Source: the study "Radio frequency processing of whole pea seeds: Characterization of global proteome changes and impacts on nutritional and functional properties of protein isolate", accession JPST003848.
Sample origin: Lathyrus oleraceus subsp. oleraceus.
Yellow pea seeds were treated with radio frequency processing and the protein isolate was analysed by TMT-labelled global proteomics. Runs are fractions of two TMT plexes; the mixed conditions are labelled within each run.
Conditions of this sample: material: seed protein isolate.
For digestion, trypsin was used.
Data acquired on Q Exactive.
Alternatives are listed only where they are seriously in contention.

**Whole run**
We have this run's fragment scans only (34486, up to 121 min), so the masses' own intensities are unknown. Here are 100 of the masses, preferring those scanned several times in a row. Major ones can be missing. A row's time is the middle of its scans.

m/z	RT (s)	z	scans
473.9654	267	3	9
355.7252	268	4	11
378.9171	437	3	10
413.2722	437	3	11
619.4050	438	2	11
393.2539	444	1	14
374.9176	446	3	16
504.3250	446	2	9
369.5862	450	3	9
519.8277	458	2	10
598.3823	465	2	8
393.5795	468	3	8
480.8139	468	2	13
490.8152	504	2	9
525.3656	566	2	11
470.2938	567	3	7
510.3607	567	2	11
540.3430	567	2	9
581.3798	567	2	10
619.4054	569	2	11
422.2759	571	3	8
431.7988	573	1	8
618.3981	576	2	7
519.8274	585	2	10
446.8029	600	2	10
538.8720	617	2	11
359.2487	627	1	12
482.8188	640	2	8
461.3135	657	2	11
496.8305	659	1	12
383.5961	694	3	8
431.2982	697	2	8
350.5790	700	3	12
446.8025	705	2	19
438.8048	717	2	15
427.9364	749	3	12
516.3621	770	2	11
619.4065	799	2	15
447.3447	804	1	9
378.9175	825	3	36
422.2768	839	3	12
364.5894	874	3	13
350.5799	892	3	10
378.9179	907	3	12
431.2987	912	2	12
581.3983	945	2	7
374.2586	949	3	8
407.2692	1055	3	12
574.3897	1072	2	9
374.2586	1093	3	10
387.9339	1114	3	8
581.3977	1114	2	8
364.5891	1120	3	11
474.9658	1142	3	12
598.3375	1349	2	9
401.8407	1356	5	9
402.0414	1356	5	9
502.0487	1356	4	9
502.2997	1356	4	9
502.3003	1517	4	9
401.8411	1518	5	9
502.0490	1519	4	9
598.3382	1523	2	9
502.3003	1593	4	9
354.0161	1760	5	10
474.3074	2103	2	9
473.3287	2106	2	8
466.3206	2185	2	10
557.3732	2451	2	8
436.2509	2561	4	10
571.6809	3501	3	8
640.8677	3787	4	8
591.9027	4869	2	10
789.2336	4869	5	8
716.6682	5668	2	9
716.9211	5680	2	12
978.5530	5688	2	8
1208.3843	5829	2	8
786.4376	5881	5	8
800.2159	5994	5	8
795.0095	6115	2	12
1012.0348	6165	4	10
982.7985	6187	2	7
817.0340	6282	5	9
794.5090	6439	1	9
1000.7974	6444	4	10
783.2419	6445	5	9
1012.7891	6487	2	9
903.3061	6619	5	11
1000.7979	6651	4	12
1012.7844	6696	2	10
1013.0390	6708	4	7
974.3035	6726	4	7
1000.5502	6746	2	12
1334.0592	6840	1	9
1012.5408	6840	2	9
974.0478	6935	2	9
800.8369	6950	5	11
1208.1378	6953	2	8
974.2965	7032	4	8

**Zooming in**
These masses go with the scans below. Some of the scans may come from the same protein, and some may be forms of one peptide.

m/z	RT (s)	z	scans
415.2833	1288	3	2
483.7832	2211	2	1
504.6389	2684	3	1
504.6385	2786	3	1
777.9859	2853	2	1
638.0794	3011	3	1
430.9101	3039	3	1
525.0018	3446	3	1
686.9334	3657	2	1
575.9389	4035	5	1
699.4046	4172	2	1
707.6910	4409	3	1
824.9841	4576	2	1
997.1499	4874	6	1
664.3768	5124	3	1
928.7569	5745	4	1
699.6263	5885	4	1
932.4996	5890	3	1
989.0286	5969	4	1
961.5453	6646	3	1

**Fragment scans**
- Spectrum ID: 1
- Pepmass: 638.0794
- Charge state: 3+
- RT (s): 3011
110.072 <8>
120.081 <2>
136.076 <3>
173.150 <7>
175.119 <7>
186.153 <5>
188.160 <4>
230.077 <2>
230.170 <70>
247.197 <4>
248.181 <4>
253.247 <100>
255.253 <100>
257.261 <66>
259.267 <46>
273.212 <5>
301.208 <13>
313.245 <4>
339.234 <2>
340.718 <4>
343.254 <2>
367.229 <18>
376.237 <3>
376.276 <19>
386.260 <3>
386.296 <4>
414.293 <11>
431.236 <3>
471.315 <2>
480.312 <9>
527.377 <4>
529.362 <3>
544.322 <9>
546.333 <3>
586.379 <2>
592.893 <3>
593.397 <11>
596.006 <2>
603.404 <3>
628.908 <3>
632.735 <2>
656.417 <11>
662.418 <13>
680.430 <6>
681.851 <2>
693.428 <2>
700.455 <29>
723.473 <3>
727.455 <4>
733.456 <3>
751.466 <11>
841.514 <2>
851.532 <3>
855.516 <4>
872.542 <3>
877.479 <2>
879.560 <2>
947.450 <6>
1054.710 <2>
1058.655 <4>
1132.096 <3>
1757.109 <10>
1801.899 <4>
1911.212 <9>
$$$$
Peak annotations: 376.276 -> y1 +K(+229.16); 603.404 -> y3 +NI; 700.455 -> y4 +P; 529.362 -> y5²⁺ +K(+229.16); 593.397 -> y6²⁺ +Q; 628.908 -> y7²⁺ +A; 693.428 -> y8²⁺ +E; 301.208 -> b1 +(+229.16)-A; 414.293 -> b2 +L; 527.377 -> b3 +L; 656.417 -> b4 +E; 727.455 -> b5 +A; 855.516 -> b6 +Q; 586.379 -> y3-NH3; 273.212 -> a1; 386.296 -> a2; 230.170 -> intact tag
Peptide: (+229.16)-ALLEAQK(+229.16)PNIK(+229.16) [99%]
From: Glycosyltransferase (KIW84_020490, A0A9D4Y6H8)

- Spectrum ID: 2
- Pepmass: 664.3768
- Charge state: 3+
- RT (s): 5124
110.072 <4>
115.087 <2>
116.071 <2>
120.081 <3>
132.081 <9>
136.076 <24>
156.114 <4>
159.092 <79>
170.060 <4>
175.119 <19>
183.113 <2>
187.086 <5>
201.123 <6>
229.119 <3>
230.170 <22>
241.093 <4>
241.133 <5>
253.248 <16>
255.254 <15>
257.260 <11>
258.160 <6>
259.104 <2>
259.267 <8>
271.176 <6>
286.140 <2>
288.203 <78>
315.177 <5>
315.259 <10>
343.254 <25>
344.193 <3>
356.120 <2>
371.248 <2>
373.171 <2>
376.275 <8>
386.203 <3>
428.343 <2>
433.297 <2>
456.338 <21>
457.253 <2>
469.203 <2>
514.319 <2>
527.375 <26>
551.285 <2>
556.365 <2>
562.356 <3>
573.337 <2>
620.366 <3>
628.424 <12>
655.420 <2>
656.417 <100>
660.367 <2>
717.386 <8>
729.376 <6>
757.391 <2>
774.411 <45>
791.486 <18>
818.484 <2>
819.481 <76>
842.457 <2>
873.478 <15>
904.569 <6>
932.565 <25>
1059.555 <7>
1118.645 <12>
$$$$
Peak annotations: 175.119 -> y1 +R; 288.203 -> y2 +I; 573.337 -> y5 +GID; 660.367 -> y6 +S; 717.386 -> y7 +G; 774.411 -> y8 +G; 873.478 -> y9 +V; 1059.555 -> y10 +W; 343.254 -> b1 +(+229.16)-I; 456.338 -> b2 +I; 527.375 -> b3 +A; 656.417 -> b4 +E; 819.481 -> b5 +Y; 932.565 -> b6 +I; 1118.645 -> b7 +W; 271.176 -> y2-NH3; 386.203 -> y3-NH3; 757.391 -> y8-NH3; 315.259 -> a1; 428.343 -> a2; 628.424 -> a4; 791.486 -> a5; 904.569 -> a6; 201.123 -> internal ID-CO; 229.119 -> internal ID; 259.104 -> internal GGSG; 286.140 -> internal GID; 373.171 -> internal SGID; 136.076 -> Imm-Y; 159.092 -> Imm-W; 230.170 -> intact tag
Peptide: (+229.16)-IIAEYIWVGGSGIDIR [99%]
From: Glutamine synthetase root isozyme A (GS3A, P07694) (or a close relative)

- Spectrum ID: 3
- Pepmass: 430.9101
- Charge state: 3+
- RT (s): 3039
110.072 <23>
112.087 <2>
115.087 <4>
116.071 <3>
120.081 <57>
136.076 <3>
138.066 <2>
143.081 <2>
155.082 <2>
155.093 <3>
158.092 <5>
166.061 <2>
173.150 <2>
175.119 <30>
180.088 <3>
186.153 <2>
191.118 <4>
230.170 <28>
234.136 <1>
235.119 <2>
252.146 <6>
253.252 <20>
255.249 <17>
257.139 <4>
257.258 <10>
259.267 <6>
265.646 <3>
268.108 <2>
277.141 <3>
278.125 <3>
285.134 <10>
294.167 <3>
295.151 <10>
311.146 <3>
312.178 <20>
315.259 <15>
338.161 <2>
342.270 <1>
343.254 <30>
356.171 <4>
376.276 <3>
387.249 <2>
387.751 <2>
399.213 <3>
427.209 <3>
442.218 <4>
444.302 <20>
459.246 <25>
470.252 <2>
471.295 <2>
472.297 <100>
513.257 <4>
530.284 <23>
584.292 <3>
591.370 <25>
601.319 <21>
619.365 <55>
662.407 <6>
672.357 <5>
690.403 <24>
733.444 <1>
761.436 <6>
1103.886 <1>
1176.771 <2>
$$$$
Peak annotations: 175.119 -> y1 +R; 312.178 -> y2 +H; 459.246 -> y3 +F; 530.284 -> y4 +A; 265.646 -> y4²⁺; 601.319 -> y5 +A; 672.357 -> y6 +A; 343.254 -> b1 +(+229.16)-L; 472.297 -> b2 +E; 619.365 -> b3 +F; 690.403 -> b4 +A; 761.436 -> b5 +A; 158.092 -> y1-NH3; 294.167 -> y2-H2O; 295.151 -> y2-NH3; 442.218 -> y3-NH3; 513.257 -> y4-NH3; 584.292 -> y5-NH3; 315.259 -> a1; 444.302 -> a2; 591.370 -> a3; 662.407 -> a4; 733.444 -> a5; 115.087 -> internal AA-CO; 143.081 -> internal AA; 257.139 -> internal FH-CO; 285.134 -> internal FH; 356.171 -> internal AFH; 427.209 -> internal AAFH; 110.072 -> Imm-H; 112.087 -> Imm-R-NH3; 120.081 -> Imm-F; 230.170 -> intact tag
Peptide: (+229.16)-LEFAAAFHR [99%]
From: leucine--tRNA ligase (KIW84_054755, A0A9D5AIW8)

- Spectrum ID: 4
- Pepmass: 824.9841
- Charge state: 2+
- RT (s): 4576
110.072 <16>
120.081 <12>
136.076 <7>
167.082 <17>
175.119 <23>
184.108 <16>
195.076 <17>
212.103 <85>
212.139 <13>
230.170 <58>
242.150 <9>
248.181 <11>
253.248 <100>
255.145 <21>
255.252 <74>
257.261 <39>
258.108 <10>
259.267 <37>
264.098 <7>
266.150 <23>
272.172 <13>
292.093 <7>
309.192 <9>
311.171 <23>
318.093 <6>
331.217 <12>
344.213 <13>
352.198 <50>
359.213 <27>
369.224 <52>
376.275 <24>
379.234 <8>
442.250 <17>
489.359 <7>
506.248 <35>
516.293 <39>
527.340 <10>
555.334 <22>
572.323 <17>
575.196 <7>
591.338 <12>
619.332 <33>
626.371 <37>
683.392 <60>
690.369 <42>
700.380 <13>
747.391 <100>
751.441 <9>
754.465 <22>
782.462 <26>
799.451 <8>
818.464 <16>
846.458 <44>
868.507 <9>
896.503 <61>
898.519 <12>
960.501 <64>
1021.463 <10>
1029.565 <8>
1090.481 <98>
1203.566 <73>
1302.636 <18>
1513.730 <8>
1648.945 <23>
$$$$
Peak annotations: 376.275 -> y1 +K(+229.16); 489.359 -> y2 +L; 751.441 -> y4 +MM; 344.213 -> b1 +(+229.16)-N; 572.323 -> b3 +ID; 700.380 -> b4 +Q; 799.451 -> b5 +V; 898.519 -> b6 +V; 1029.565 -> b7 +M; 1648.945 -> p; 230.170 -> intact tag
Peptide: (+229.16)-NIDQVVMMLK(+229.16) [90%]
From: Coatomer subunit beta (KIW84_076892, A0A9D4VXQ5)

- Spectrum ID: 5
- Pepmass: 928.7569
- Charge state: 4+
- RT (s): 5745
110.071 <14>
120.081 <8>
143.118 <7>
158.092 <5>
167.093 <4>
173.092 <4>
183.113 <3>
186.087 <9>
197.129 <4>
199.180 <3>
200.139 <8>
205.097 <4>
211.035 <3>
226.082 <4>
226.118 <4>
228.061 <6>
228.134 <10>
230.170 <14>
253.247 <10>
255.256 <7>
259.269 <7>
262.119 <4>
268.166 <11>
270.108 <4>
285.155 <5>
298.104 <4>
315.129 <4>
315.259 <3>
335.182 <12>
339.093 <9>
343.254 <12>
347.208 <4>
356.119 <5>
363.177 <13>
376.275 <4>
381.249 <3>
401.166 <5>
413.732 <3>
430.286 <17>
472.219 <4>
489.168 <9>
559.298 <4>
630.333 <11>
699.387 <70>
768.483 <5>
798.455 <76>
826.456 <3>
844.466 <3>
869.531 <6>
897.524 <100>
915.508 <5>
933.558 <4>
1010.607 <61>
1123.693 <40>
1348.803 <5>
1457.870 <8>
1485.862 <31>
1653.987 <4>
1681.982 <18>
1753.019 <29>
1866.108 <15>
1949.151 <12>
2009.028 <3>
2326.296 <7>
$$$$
Peak annotations: no ion series assigned
Peptide: no peptide assigned

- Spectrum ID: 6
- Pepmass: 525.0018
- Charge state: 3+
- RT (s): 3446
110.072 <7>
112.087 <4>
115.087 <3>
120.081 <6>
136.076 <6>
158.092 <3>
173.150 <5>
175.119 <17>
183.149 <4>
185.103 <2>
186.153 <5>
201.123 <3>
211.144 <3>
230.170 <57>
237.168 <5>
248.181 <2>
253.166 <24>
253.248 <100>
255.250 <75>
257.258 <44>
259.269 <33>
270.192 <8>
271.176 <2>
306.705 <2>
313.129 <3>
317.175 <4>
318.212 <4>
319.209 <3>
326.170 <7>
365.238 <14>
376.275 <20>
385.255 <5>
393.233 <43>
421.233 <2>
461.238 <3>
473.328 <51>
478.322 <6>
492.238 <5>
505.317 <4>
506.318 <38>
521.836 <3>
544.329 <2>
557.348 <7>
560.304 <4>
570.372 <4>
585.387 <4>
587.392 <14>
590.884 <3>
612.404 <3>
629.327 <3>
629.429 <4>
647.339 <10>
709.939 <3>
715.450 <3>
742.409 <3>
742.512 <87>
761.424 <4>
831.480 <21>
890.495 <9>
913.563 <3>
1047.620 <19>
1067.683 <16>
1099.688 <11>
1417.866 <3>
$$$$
Peak annotations: 376.275 -> y1 +K(+229.16); 473.328 -> y2 +P; 237.168 -> y2²⁺; 629.429 -> y3 +R; 742.512 -> y4 +L; 1067.683 -> y7 +PLD; 590.884 -> y8²⁺ +L; 393.233 -> b1 +(+229.16)-Y; 506.318 -> b2 +L; 831.480 -> b5 +PLD; 612.404 -> y3-NH3; 306.705 -> y3-NH3²⁺; 365.238 -> a1; 478.322 -> a2; 326.170 -> internal PLD; 112.087 -> Imm-R-NH3; 136.076 -> Imm-Y; 230.170 -> intact tag
Peptide: (+229.16)-YLPLDLRPK(+229.16) [99%]
From: 60S ribosomal protein L35 (KIW84_061856, A0A9D5A7H5)

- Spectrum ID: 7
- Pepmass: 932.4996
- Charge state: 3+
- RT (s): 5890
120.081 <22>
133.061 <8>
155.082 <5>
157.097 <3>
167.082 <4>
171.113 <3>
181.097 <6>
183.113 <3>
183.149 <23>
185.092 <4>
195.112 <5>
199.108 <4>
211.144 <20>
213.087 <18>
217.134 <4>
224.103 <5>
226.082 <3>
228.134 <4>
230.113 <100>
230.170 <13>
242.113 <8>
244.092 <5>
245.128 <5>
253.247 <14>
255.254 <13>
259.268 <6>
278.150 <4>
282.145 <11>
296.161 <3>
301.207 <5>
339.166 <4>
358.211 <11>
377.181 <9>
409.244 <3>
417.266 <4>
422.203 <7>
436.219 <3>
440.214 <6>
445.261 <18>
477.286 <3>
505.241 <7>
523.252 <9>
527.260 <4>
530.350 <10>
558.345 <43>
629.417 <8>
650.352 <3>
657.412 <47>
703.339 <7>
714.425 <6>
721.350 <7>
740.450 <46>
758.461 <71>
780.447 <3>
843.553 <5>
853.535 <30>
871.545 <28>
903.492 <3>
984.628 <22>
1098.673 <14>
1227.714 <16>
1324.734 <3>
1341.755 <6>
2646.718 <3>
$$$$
Peak annotations: 133.061 -> y1 +N; 230.113 -> y2 +P; 377.181 -> y3 +F; 301.207 -> b1 +(+229.16)-A; 445.261 -> b3 +GS; 558.345 -> b4 +L; 657.412 -> b5 +V; 758.461 -> b6 +T; 871.545 -> b7 +I; 984.628 -> b8 +L; 1098.673 -> b9 +N; 1227.714 -> b10 +E; 1341.755 -> b11 +N; 213.087 -> y2-NH3; 740.450 -> b6-H2O; 853.535 -> b7-H2O; 1324.734 -> b11-NH3; 417.266 -> a3; 530.350 -> a4; 629.417 -> a5; 843.553 -> a7; 155.082 -> internal PG; 157.097 -> internal PS-CO; 167.082 -> internal PS-H2O; 171.113 -> internal PT-CO; 181.097 -> internal PT-H2O; 183.149 -> internal PI-CO; 185.092 -> internal PS; 195.112 -> internal PP; 199.108 -> internal PT; 211.144 -> internal PI; 217.134 -> internal FP-CO; 224.103 -> internal SPG-H2O; 226.082 -> internal NE-H2O; 228.134 -> internal LN; 242.113 -> internal SPG; 244.092 -> internal NE; 245.128 -> internal FP; 278.150 -> internal PTP-H2O; 282.145 -> internal PPS; 296.161 -> internal PTP; 339.166 -> internal PSPG; 358.211 -> internal PIF; 409.244 -> internal PTPI; 436.219 -> internal PPSPG; 440.214 -> internal PGSPT; 523.252 -> internal PPSPGS; 120.081 -> Imm-F; 230.170 -> intact tag
Peptide: (+229.16)-AGSLVTILNENPPSPGSPTPIFFPN [99%]
From: leucine--tRNA ligase (KIW84_054755, A0A9D5AIW8)

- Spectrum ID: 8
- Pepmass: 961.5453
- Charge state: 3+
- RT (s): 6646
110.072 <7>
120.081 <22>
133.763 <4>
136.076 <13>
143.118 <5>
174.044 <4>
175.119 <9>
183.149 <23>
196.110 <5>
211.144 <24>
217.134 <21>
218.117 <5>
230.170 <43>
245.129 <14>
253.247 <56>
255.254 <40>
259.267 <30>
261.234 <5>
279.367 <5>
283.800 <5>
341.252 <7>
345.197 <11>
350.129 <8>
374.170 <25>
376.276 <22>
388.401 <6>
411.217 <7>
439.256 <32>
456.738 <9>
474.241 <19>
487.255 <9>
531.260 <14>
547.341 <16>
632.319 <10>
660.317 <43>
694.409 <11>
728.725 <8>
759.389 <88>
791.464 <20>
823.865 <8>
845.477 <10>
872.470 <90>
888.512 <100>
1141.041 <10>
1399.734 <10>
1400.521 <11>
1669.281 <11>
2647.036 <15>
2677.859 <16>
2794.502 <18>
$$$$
Peak annotations: 376.276 -> y1 +K(+229.16); 547.341 -> y3 +GN; 694.409 -> y4 +F; 791.464 -> y5 +P; 888.512 -> y6 +P; 345.197 -> b1 +(+229.16)-D; 474.241 -> b2 +E; 660.317 -> b3 +W; 759.389 -> b4 +V; 872.470 -> b5 +L; 632.319 -> a3; 183.149 -> internal LP-CO; 211.144 -> internal LP; 217.134 -> internal PF-CO; 245.129 -> internal PF; 374.170 -> internal PFE; 439.256 -> internal EIVP; 487.255 -> internal LPFE; 120.081 -> Imm-F; 230.170 -> intact tag
Peptide: (+229.16)-DEWVLPFEIVPIIDVPPFGNK(+229.16) [99%]
From: leucine--tRNA ligase (KIW84_054755, A0A9D5AIW8)

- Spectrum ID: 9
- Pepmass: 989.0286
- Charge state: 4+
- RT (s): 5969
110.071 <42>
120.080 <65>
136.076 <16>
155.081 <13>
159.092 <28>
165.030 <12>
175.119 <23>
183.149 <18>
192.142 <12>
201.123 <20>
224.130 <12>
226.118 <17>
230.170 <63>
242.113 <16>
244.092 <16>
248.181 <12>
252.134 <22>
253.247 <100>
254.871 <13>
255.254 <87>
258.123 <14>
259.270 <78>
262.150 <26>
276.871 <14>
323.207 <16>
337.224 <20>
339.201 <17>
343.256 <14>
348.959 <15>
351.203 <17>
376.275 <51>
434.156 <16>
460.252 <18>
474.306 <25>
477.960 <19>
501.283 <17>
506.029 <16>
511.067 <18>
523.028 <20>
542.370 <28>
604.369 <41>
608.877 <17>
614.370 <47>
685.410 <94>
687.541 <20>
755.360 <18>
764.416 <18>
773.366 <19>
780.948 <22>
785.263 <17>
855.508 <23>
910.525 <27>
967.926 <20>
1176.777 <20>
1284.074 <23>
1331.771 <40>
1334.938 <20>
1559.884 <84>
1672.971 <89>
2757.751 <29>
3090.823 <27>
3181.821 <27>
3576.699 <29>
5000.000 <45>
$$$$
Peak annotations: no ion series assigned
Peptide: no confident match

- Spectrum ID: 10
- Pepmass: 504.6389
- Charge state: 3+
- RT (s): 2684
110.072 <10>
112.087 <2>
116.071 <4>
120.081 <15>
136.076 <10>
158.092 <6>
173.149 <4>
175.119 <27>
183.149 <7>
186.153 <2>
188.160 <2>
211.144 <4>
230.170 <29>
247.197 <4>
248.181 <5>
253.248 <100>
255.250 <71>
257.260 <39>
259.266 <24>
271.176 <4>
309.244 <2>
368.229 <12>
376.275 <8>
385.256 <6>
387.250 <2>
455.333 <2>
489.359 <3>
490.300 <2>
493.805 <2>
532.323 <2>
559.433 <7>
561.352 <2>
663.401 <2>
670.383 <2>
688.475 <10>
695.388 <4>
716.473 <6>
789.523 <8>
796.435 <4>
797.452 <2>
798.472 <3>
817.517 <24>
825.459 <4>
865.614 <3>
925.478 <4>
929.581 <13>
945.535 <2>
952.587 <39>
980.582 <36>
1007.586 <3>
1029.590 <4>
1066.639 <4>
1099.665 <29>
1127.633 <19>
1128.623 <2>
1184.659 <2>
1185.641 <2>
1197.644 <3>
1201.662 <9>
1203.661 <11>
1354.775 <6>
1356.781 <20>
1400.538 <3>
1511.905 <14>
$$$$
Peak annotations: 175.119 -> y1 +R; 385.256 -> y3 +PL; 532.323 -> y4 +F; 695.388 -> y5 +Y; 796.435 -> y6 +T; 925.478 -> y7 +E; 716.473 -> b2 +(+229.16)-K(+229.16)E; 817.517 -> b3 +T; 980.582 -> b4 +Y; 158.092 -> y1-NH3; 271.176 -> y2-NH3; 368.229 -> y3-NH3; 559.433 -> a1; 688.475 -> a2; 789.523 -> a3; 952.587 -> a4; 1511.905 -> p; 112.087 -> Imm-R-NH3; 120.081 -> Imm-F; 136.076 -> Imm-Y; 230.170 -> intact tag
Peptide: (+229.16)-K(+229.16)ETYFPLR [99%]
From: a variant or close relative of 60S ribosomal protein L35 (KIW84_061856, A0A9D5A7H5)

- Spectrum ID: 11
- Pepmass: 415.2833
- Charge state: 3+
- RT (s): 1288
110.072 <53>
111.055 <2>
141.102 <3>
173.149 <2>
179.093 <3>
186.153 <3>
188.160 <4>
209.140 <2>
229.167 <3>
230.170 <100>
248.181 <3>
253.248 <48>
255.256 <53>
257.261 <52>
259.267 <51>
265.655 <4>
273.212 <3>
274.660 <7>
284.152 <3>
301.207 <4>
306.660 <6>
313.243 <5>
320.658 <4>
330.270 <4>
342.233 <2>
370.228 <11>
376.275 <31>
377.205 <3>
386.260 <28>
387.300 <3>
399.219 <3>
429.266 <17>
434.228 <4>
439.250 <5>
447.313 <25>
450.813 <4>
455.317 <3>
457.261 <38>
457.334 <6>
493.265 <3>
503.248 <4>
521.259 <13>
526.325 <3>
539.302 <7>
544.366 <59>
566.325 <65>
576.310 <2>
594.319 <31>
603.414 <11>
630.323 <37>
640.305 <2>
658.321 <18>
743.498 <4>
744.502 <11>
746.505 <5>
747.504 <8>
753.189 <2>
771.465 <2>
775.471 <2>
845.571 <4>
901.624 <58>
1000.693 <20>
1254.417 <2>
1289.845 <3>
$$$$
Peak annotations: no ion series assigned
Peptide: unidentified

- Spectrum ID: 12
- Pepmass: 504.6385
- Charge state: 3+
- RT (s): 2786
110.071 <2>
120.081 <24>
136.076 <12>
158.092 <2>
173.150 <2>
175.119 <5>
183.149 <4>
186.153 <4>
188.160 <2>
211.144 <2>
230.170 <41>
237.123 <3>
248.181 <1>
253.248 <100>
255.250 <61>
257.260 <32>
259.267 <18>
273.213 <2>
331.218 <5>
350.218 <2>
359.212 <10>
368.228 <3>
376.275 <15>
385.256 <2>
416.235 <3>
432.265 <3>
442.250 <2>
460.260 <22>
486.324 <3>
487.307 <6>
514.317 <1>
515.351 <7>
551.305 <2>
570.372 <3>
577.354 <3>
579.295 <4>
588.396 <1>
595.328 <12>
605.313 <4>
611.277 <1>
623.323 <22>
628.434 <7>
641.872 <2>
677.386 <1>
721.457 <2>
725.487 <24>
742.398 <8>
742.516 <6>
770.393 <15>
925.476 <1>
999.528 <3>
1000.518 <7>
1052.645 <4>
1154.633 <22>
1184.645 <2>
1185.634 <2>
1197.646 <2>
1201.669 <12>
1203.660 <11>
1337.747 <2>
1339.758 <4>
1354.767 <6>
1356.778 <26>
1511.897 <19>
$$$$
Peak annotations: 376.275 -> y1 +K(+229.16); 742.516 -> y4 +PLR; 1052.645 -> y6 +YF; 577.354 -> y7²⁺ +T; 359.212 -> b1 +(+229.16)-E; 460.260 -> b2 +T; 623.323 -> b3 +Y; 770.393 -> b4 +F; 515.351 -> y2-NH3; 628.434 -> y3-NH3; 725.487 -> y4-NH3; 442.250 -> b2-H2O; 605.313 -> b3-H2O; 331.218 -> a1; 432.265 -> a2; 595.328 -> a3; 742.398 -> a4; 1511.897 -> p; 514.317 -> internal FPLR; 120.081 -> Imm-F; 136.076 -> Imm-Y; 230.170 -> intact tag
Peptide: (+229.16)-ETYFPLRK(+229.16) [99%]
From: a variant or close relative of 60S ribosomal protein L35 (KIW84_061856, A0A9D5A7H5)

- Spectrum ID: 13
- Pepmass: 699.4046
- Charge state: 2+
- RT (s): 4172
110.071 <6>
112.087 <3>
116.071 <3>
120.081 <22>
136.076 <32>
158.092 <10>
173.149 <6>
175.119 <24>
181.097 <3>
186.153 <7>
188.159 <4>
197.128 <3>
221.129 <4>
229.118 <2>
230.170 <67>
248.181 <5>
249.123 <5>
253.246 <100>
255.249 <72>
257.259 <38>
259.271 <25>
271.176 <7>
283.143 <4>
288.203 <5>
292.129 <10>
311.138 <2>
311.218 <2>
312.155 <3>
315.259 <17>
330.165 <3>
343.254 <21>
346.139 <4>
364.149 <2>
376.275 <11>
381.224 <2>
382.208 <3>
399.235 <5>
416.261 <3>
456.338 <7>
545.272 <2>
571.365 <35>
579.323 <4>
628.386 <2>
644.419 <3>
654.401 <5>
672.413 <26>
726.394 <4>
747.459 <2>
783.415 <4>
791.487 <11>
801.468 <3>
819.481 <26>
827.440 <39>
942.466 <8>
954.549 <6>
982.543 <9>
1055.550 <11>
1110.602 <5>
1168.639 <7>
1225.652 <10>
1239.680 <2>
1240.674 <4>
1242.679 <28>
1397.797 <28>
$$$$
Peak annotations: 175.119 -> y1 +R; 288.203 -> y2 +I; 416.261 -> y3 +Q; 579.323 -> y4 +Y; 726.394 -> y5 +F; 827.440 -> y6 +T; 942.466 -> y7 +D; 1055.550 -> y8 +L; 343.254 -> b1 +(+229.16)-L; 456.338 -> b2 +L; 571.365 -> b3 +D; 672.413 -> b4 +T; 819.481 -> b5 +F; 982.543 -> b6 +Y; 1110.602 -> b7 +Q; 158.092 -> y1-NH3; 271.176 -> y2-NH3; 399.235 -> y3-NH3; 654.401 -> b4-H2O; 801.468 -> b5-H2O; 315.259 -> a1; 644.419 -> a4; 791.487 -> a5; 954.549 -> a6; 1397.797 -> p; 312.155 -> internal LDT-H2O; 330.165 -> internal LDT; 346.139 -> internal DTF-H2O; 364.149 -> internal DTF; 112.087 -> Imm-R-NH3; 120.081 -> Imm-F; 136.076 -> Imm-Y; 230.170 -> intact tag
Peptide: (+229.16)-LLDTFYQIR [99%]
From: Coatomer subunit beta (KIW84_076892, A0A9D4VXQ5)

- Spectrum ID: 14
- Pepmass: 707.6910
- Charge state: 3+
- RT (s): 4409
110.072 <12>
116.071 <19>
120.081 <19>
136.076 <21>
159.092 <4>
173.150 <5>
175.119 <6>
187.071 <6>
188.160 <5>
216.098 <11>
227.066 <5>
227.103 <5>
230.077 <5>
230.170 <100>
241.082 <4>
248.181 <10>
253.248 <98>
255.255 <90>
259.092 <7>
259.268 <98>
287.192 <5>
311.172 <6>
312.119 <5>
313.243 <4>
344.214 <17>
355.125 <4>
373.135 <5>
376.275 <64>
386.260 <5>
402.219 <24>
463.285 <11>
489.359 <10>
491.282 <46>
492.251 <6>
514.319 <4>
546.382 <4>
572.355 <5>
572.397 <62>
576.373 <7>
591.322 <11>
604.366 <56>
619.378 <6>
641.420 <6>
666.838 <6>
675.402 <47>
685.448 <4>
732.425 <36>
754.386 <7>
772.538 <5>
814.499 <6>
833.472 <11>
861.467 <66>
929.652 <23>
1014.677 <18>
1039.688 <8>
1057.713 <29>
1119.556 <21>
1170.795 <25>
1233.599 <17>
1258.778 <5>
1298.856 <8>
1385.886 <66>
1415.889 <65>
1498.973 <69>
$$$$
Peak annotations: no ion series assigned
Peptide: unidentified

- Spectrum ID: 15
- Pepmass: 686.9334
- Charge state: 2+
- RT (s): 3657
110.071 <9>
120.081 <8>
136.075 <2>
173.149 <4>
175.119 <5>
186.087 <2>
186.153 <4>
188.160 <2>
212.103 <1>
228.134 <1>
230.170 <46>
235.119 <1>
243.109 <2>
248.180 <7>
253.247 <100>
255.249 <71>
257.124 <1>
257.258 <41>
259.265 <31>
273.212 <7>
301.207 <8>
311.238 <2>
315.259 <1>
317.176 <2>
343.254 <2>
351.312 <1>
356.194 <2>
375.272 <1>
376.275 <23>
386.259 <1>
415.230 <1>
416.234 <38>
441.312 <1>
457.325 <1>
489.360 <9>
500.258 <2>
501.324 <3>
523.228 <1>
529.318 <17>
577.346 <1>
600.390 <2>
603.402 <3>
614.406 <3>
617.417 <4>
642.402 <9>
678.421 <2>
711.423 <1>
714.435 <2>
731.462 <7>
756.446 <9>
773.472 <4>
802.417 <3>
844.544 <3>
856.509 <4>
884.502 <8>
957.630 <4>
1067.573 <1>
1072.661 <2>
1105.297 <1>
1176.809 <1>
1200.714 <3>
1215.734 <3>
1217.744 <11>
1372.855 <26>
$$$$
Peak annotations: 376.275 -> y1 +K(+229.16); 489.360 -> y2 +L; 617.417 -> y3 +Q; 731.462 -> y4 +N; 844.544 -> y5 +L; 957.630 -> y6 +L; 1072.661 -> y7 +D; 301.207 -> b1 +(+229.16)-A; 416.234 -> b2 +D; 529.318 -> b3 +L; 642.402 -> b4 +L; 756.446 -> b5 +N; 884.502 -> b6 +Q; 600.390 -> y3-NH3; 714.435 -> y4-NH3; 273.212 -> a1; 501.324 -> a3; 614.406 -> a4; 856.509 -> a6; 678.421 -> p-NH3²⁺; 1372.855 -> p; 356.194 -> internal LNQ; 230.170 -> intact tag
Peptide: (+229.16)-ADLLNQLK(+229.16) [99%]
From: 60S ribosomal protein L35 (KIW84_061856, A0A9D5A7H5)

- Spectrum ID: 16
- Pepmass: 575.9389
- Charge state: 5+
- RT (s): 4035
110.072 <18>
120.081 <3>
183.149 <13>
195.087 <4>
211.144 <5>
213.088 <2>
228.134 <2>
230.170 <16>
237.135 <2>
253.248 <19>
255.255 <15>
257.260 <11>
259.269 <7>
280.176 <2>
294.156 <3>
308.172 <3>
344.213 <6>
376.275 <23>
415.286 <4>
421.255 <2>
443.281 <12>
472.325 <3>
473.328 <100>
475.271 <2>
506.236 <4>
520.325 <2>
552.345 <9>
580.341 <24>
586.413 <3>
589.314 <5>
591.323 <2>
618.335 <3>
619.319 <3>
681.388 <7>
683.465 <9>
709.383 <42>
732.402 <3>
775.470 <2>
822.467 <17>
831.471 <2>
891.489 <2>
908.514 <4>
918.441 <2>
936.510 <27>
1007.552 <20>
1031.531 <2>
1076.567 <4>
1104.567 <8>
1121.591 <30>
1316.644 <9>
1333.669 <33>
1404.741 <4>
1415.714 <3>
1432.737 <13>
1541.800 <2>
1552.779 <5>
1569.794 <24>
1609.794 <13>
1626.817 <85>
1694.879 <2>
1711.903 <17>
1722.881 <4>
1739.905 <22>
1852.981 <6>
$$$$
Peak annotations: 376.275 -> y1 +K(+229.16); 473.328 -> y2 +P; 586.413 -> y3 +L; 683.465 -> y4 +P; 344.213 -> b1 +(+229.16)-N; 443.281 -> b2 +V; 580.341 -> b3 +H; 709.383 -> b4 +E; 822.467 -> b5 +L; 936.510 -> b6 +N; 1007.552 -> b7 +A; 1121.591 -> b8 +N; 1333.669 -> b10 +PD; 1432.737 -> b11 +V; 1569.794 -> b12 +H; 1626.817 -> b13 +G; 1739.905 -> b14 +I; 1852.981 -> b15 +L; 618.335 -> b15³⁺; 1104.567 -> b8-NH3; 1316.644 -> b10-NH3; 1415.714 -> b11-NH3; 1552.779 -> b12-NH3; 1609.794 -> b13-NH3; 1722.881 -> b14-NH3; 415.286 -> a2; 552.345 -> a3; 681.388 -> a4; 908.514 -> a6; 1404.741 -> a11; 1541.800 -> a12; 1711.903 -> a14; 183.149 -> internal LP-CO; 195.087 -> internal HG; 211.144 -> internal LP; 213.088 -> internal PD; 228.134 -> internal LN; 237.135 -> internal VH; 294.156 -> internal VHG; 308.172 -> internal HGI; 421.255 -> internal HGIL; 506.236 -> internal PDVHG; 619.319 -> internal PDVHGI; 110.072 -> Imm-H; 230.170 -> intact tag
Peptide: (+229.16)-NVHELNANPDVHGILVQLPLPK(+229.16) [99%]
From: 5,10-methylenetetrahydrofolate dehydrogenase-5,10-methenyltetrahydrofolate cyclohydrolase (Q9ZTV0)

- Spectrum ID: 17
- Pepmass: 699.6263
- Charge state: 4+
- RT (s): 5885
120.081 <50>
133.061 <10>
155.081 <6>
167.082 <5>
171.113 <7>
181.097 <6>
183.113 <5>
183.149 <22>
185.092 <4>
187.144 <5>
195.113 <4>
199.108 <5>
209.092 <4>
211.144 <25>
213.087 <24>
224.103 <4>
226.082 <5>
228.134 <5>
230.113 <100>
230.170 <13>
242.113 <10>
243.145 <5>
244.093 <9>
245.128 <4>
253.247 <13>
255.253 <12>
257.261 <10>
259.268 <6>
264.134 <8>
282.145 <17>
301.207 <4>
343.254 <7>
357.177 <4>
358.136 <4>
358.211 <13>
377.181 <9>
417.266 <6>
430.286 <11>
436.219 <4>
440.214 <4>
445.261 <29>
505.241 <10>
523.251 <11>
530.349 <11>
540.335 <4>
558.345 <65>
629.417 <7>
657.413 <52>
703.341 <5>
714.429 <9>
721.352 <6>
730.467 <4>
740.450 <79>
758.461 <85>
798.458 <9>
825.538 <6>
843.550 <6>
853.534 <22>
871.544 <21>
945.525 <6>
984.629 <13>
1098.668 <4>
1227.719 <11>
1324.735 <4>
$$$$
Same neutral mass as scan 7, in a different charge state and at about the same time. Recurring here: scan 7's b6, b7, b8, b9, b10, y1, y2 and y3.
Peak annotations: 133.061 -> y1 +N; 230.113 -> y2 +P; 377.181 -> y3 +F; 301.207 -> b1 +(+229.16)-A; 445.261 -> b3 +GS; 558.345 -> b4 +L; 657.413 -> b5 +V; 758.461 -> b6 +T; 871.544 -> b7 +I; 984.629 -> b8 +L; 1098.668 -> b9 +N; 1227.719 -> b10 +E; 213.087 -> y2-NH3; 540.335 -> b4-H2O; 740.450 -> b6-H2O; 853.534 -> b7-H2O; 1324.735 -> b11-NH3; 417.266 -> a3; 530.349 -> a4; 629.417 -> a5; 730.467 -> a6; 843.550 -> a7; 155.081 -> internal PG; 167.082 -> internal PS-H2O; 171.113 -> internal PT-CO; 181.097 -> internal PT-H2O; 183.149 -> internal PI-CO; 185.092 -> internal PS; 195.113 -> internal PP; 199.108 -> internal PT; 211.144 -> internal PI; 224.103 -> internal SPG-H2O; 226.082 -> internal NE-H2O; 228.134 -> internal LN; 242.113 -> internal SPG; 244.093 -> internal NE; 245.128 -> internal FP; 264.134 -> internal PPS-H2O; 282.145 -> internal PPS; 357.177 -> internal LNE; 358.136 -> internal NEN; 358.211 -> internal PIF; 436.219 -> internal PPSPG; 440.214 -> internal PGSPT; 523.251 -> internal PPSPGS; 120.081 -> Imm-F; 230.170 -> intact tag
Peptide: (+229.16)-AGSLVTILNENPPSPGSPTPIFFPN [99%]
From: leucine--tRNA ligase (KIW84_054755, A0A9D5AIW8)

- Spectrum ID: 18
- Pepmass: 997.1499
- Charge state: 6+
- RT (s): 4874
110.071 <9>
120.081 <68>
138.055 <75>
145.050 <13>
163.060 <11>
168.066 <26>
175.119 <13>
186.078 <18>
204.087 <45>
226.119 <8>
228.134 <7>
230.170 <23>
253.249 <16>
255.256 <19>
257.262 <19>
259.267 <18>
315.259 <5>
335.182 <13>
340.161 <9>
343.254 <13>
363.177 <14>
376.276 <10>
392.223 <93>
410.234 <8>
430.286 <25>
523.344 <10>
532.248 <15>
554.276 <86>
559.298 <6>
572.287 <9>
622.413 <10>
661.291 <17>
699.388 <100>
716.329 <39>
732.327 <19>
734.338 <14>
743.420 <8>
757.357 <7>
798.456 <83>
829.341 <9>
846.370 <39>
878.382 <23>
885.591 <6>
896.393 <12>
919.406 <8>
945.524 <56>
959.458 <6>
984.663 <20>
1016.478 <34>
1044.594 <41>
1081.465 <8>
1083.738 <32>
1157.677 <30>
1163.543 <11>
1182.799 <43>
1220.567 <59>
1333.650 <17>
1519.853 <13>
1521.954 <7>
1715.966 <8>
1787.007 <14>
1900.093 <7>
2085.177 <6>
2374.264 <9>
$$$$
Peak annotations: no ion series assigned
Peptide: unidentified

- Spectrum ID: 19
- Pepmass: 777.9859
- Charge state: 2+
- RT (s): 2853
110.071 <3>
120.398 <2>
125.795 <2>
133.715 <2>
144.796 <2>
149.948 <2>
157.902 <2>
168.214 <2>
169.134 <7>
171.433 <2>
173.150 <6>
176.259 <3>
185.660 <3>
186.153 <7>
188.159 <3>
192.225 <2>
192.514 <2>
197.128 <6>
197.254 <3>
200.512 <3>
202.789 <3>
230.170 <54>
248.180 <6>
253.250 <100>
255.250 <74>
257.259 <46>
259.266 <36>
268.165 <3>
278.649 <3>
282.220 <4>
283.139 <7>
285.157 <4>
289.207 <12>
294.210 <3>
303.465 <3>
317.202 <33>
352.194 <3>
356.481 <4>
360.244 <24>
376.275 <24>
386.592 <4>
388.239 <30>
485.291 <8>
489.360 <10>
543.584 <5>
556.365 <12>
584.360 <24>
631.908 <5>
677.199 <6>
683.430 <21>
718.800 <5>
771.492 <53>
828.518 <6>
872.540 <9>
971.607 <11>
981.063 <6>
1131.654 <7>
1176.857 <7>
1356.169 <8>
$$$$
Peak annotations: 376.275 -> y1 +K(+229.16); 489.360 -> y2 +I; 771.492 -> y5 +PGQ; 872.540 -> y6 +T; 971.607 -> y7 +V; 317.202 -> b1 +(+229.16)-S; 388.239 -> b2 +A; 485.291 -> b3 +P; 584.360 -> b4 +V; 683.430 -> b5 +V; 289.207 -> a1; 360.244 -> a2; 556.365 -> a4; 268.165 -> internal APV; 283.139 -> internal PGQ; 230.170 -> intact tag
Peptide: (+229.16)-SAPVVTPGQIK(+229.16) [99%]
From: leucine--tRNA ligase (KIW84_054755, A0A9D5AIW8)

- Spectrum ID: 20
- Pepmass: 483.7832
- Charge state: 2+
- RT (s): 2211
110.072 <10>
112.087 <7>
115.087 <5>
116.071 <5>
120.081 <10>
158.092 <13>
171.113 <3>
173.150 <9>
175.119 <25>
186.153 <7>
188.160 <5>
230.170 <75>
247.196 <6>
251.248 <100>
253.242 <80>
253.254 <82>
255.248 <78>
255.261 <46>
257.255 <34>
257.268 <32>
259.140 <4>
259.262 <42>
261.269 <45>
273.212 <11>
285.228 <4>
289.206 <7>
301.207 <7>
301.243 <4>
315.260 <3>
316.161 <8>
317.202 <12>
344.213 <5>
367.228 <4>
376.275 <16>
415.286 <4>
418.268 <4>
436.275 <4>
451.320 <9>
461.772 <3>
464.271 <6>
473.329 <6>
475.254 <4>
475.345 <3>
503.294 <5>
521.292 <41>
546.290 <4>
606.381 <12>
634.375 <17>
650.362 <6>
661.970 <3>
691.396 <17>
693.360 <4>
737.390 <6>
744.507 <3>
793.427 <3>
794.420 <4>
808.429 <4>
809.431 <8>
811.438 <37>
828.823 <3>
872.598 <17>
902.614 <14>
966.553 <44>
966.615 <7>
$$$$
Peak annotations: 175.119 -> y1 +R; 503.294 -> y5; 650.362 -> y6 +F; 317.202 -> b1 +(+229.16)-S; 464.271 -> b2 +F; 521.292 -> b3 +G; 634.375 -> b4 +L; 691.396 -> b5 +G; 158.092 -> y1-NH3; 259.140 -> y2-NH3; 316.161 -> y3-NH3; 289.206 -> a1; 436.275 -> a2; 606.381 -> a4; 966.553 -> p; 112.087 -> Imm-R-NH3; 120.081 -> Imm-F; 230.170 -> intact tag
Peptide: (+229.16)-SFGLGTR [99%]
From: leucine--tRNA ligase (KIW84_054755, A0A9D5AIW8)

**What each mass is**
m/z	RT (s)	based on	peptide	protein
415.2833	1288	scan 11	unlabelled	-
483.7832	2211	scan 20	(+229.16)-SFGLGTR	leucine--tRNA ligase (A0A9D5AIW8)
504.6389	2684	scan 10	(+229.16)-K(+229.16)ETYFPLR	a variant or close relative of 60S ribosomal protein L35 (A0A9D5A7H5)
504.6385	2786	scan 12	(+229.16)-ETYFPLRK(+229.16)	a variant or close relative of 60S ribosomal protein L35 (A0A9D5A7H5)
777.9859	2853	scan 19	(+229.16)-SAPVVTPGQIK(+229.16)	leucine--tRNA ligase (A0A9D5AIW8)
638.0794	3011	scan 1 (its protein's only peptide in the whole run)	(+229.16)-ALLEAQK(+229.16)PNIK(+229.16)	Glycosyltransferase (A0A9D4Y6H8) (rests on one peptide)
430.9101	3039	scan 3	(+229.16)-LEFAAAFHR	leucine--tRNA ligase (A0A9D5AIW8)
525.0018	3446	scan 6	(+229.16)-YLPLDLRPK(+229.16)	60S ribosomal protein L35 (A0A9D5A7H5)
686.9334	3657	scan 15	(+229.16)-ADLLNQLK(+229.16)	60S ribosomal protein L35 (A0A9D5A7H5)
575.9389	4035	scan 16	(+229.16)-NVHELNANPDVHGILVQLPLPK(+229.16)	5,10-methylenetetrahydrofolate dehydrogenase-5,10-methenyltetrahydrofolate cyclohydrolase (Q9ZTV0)
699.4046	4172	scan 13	(+229.16)-LLDTFYQIR	Coatomer subunit beta (A0A9D4VXQ5)
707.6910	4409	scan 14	unlabelled	-
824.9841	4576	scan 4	(+229.16)-NIDQVVMMLK(+229.16)	Coatomer subunit beta (A0A9D4VXQ5)
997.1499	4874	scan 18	unlabelled	-
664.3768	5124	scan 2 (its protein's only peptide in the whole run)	(+229.16)-IIAEYIWVGGSGIDIR	GS3A (or a close relative) (rests on one peptide)
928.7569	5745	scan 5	unlabelled	-
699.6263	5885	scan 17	(+229.16)-AGSLVTILNENPPSPGSPTPIFFPN	leucine--tRNA ligase (A0A9D5AIW8)
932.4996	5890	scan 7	(+229.16)-AGSLVTILNENPPSPGSPTPIFFPN	leucine--tRNA ligase (A0A9D5AIW8)
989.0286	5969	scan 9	unlabelled	-
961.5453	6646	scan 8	(+229.16)-DEWVLPFEIVPIIDVPPFGNK(+229.16)	leucine--tRNA ligase (A0A9D5AIW8)

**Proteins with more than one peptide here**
- Scans 3, 7, 8, 17, 19 and 20: 5 peptides of leucine--tRNA ligase (KIW84_054755, A0A9D5AIW8). These scans cover residues 101-109, 455-475, 611-617, 960-970 and 1097-1121 of its 1121 residues.
- Scans 4 and 13: 2 peptides of Coatomer subunit beta (KIW84_076892, A0A9D4VXQ5). These scans cover residues 348-357 and 437-445 of its 950 residues.
- Scans 6, 10, 12 and 15: 4 peptides of 60S ribosomal protein L35 (KIW84_061856, A0A9D5A7H5) or of its close relatives.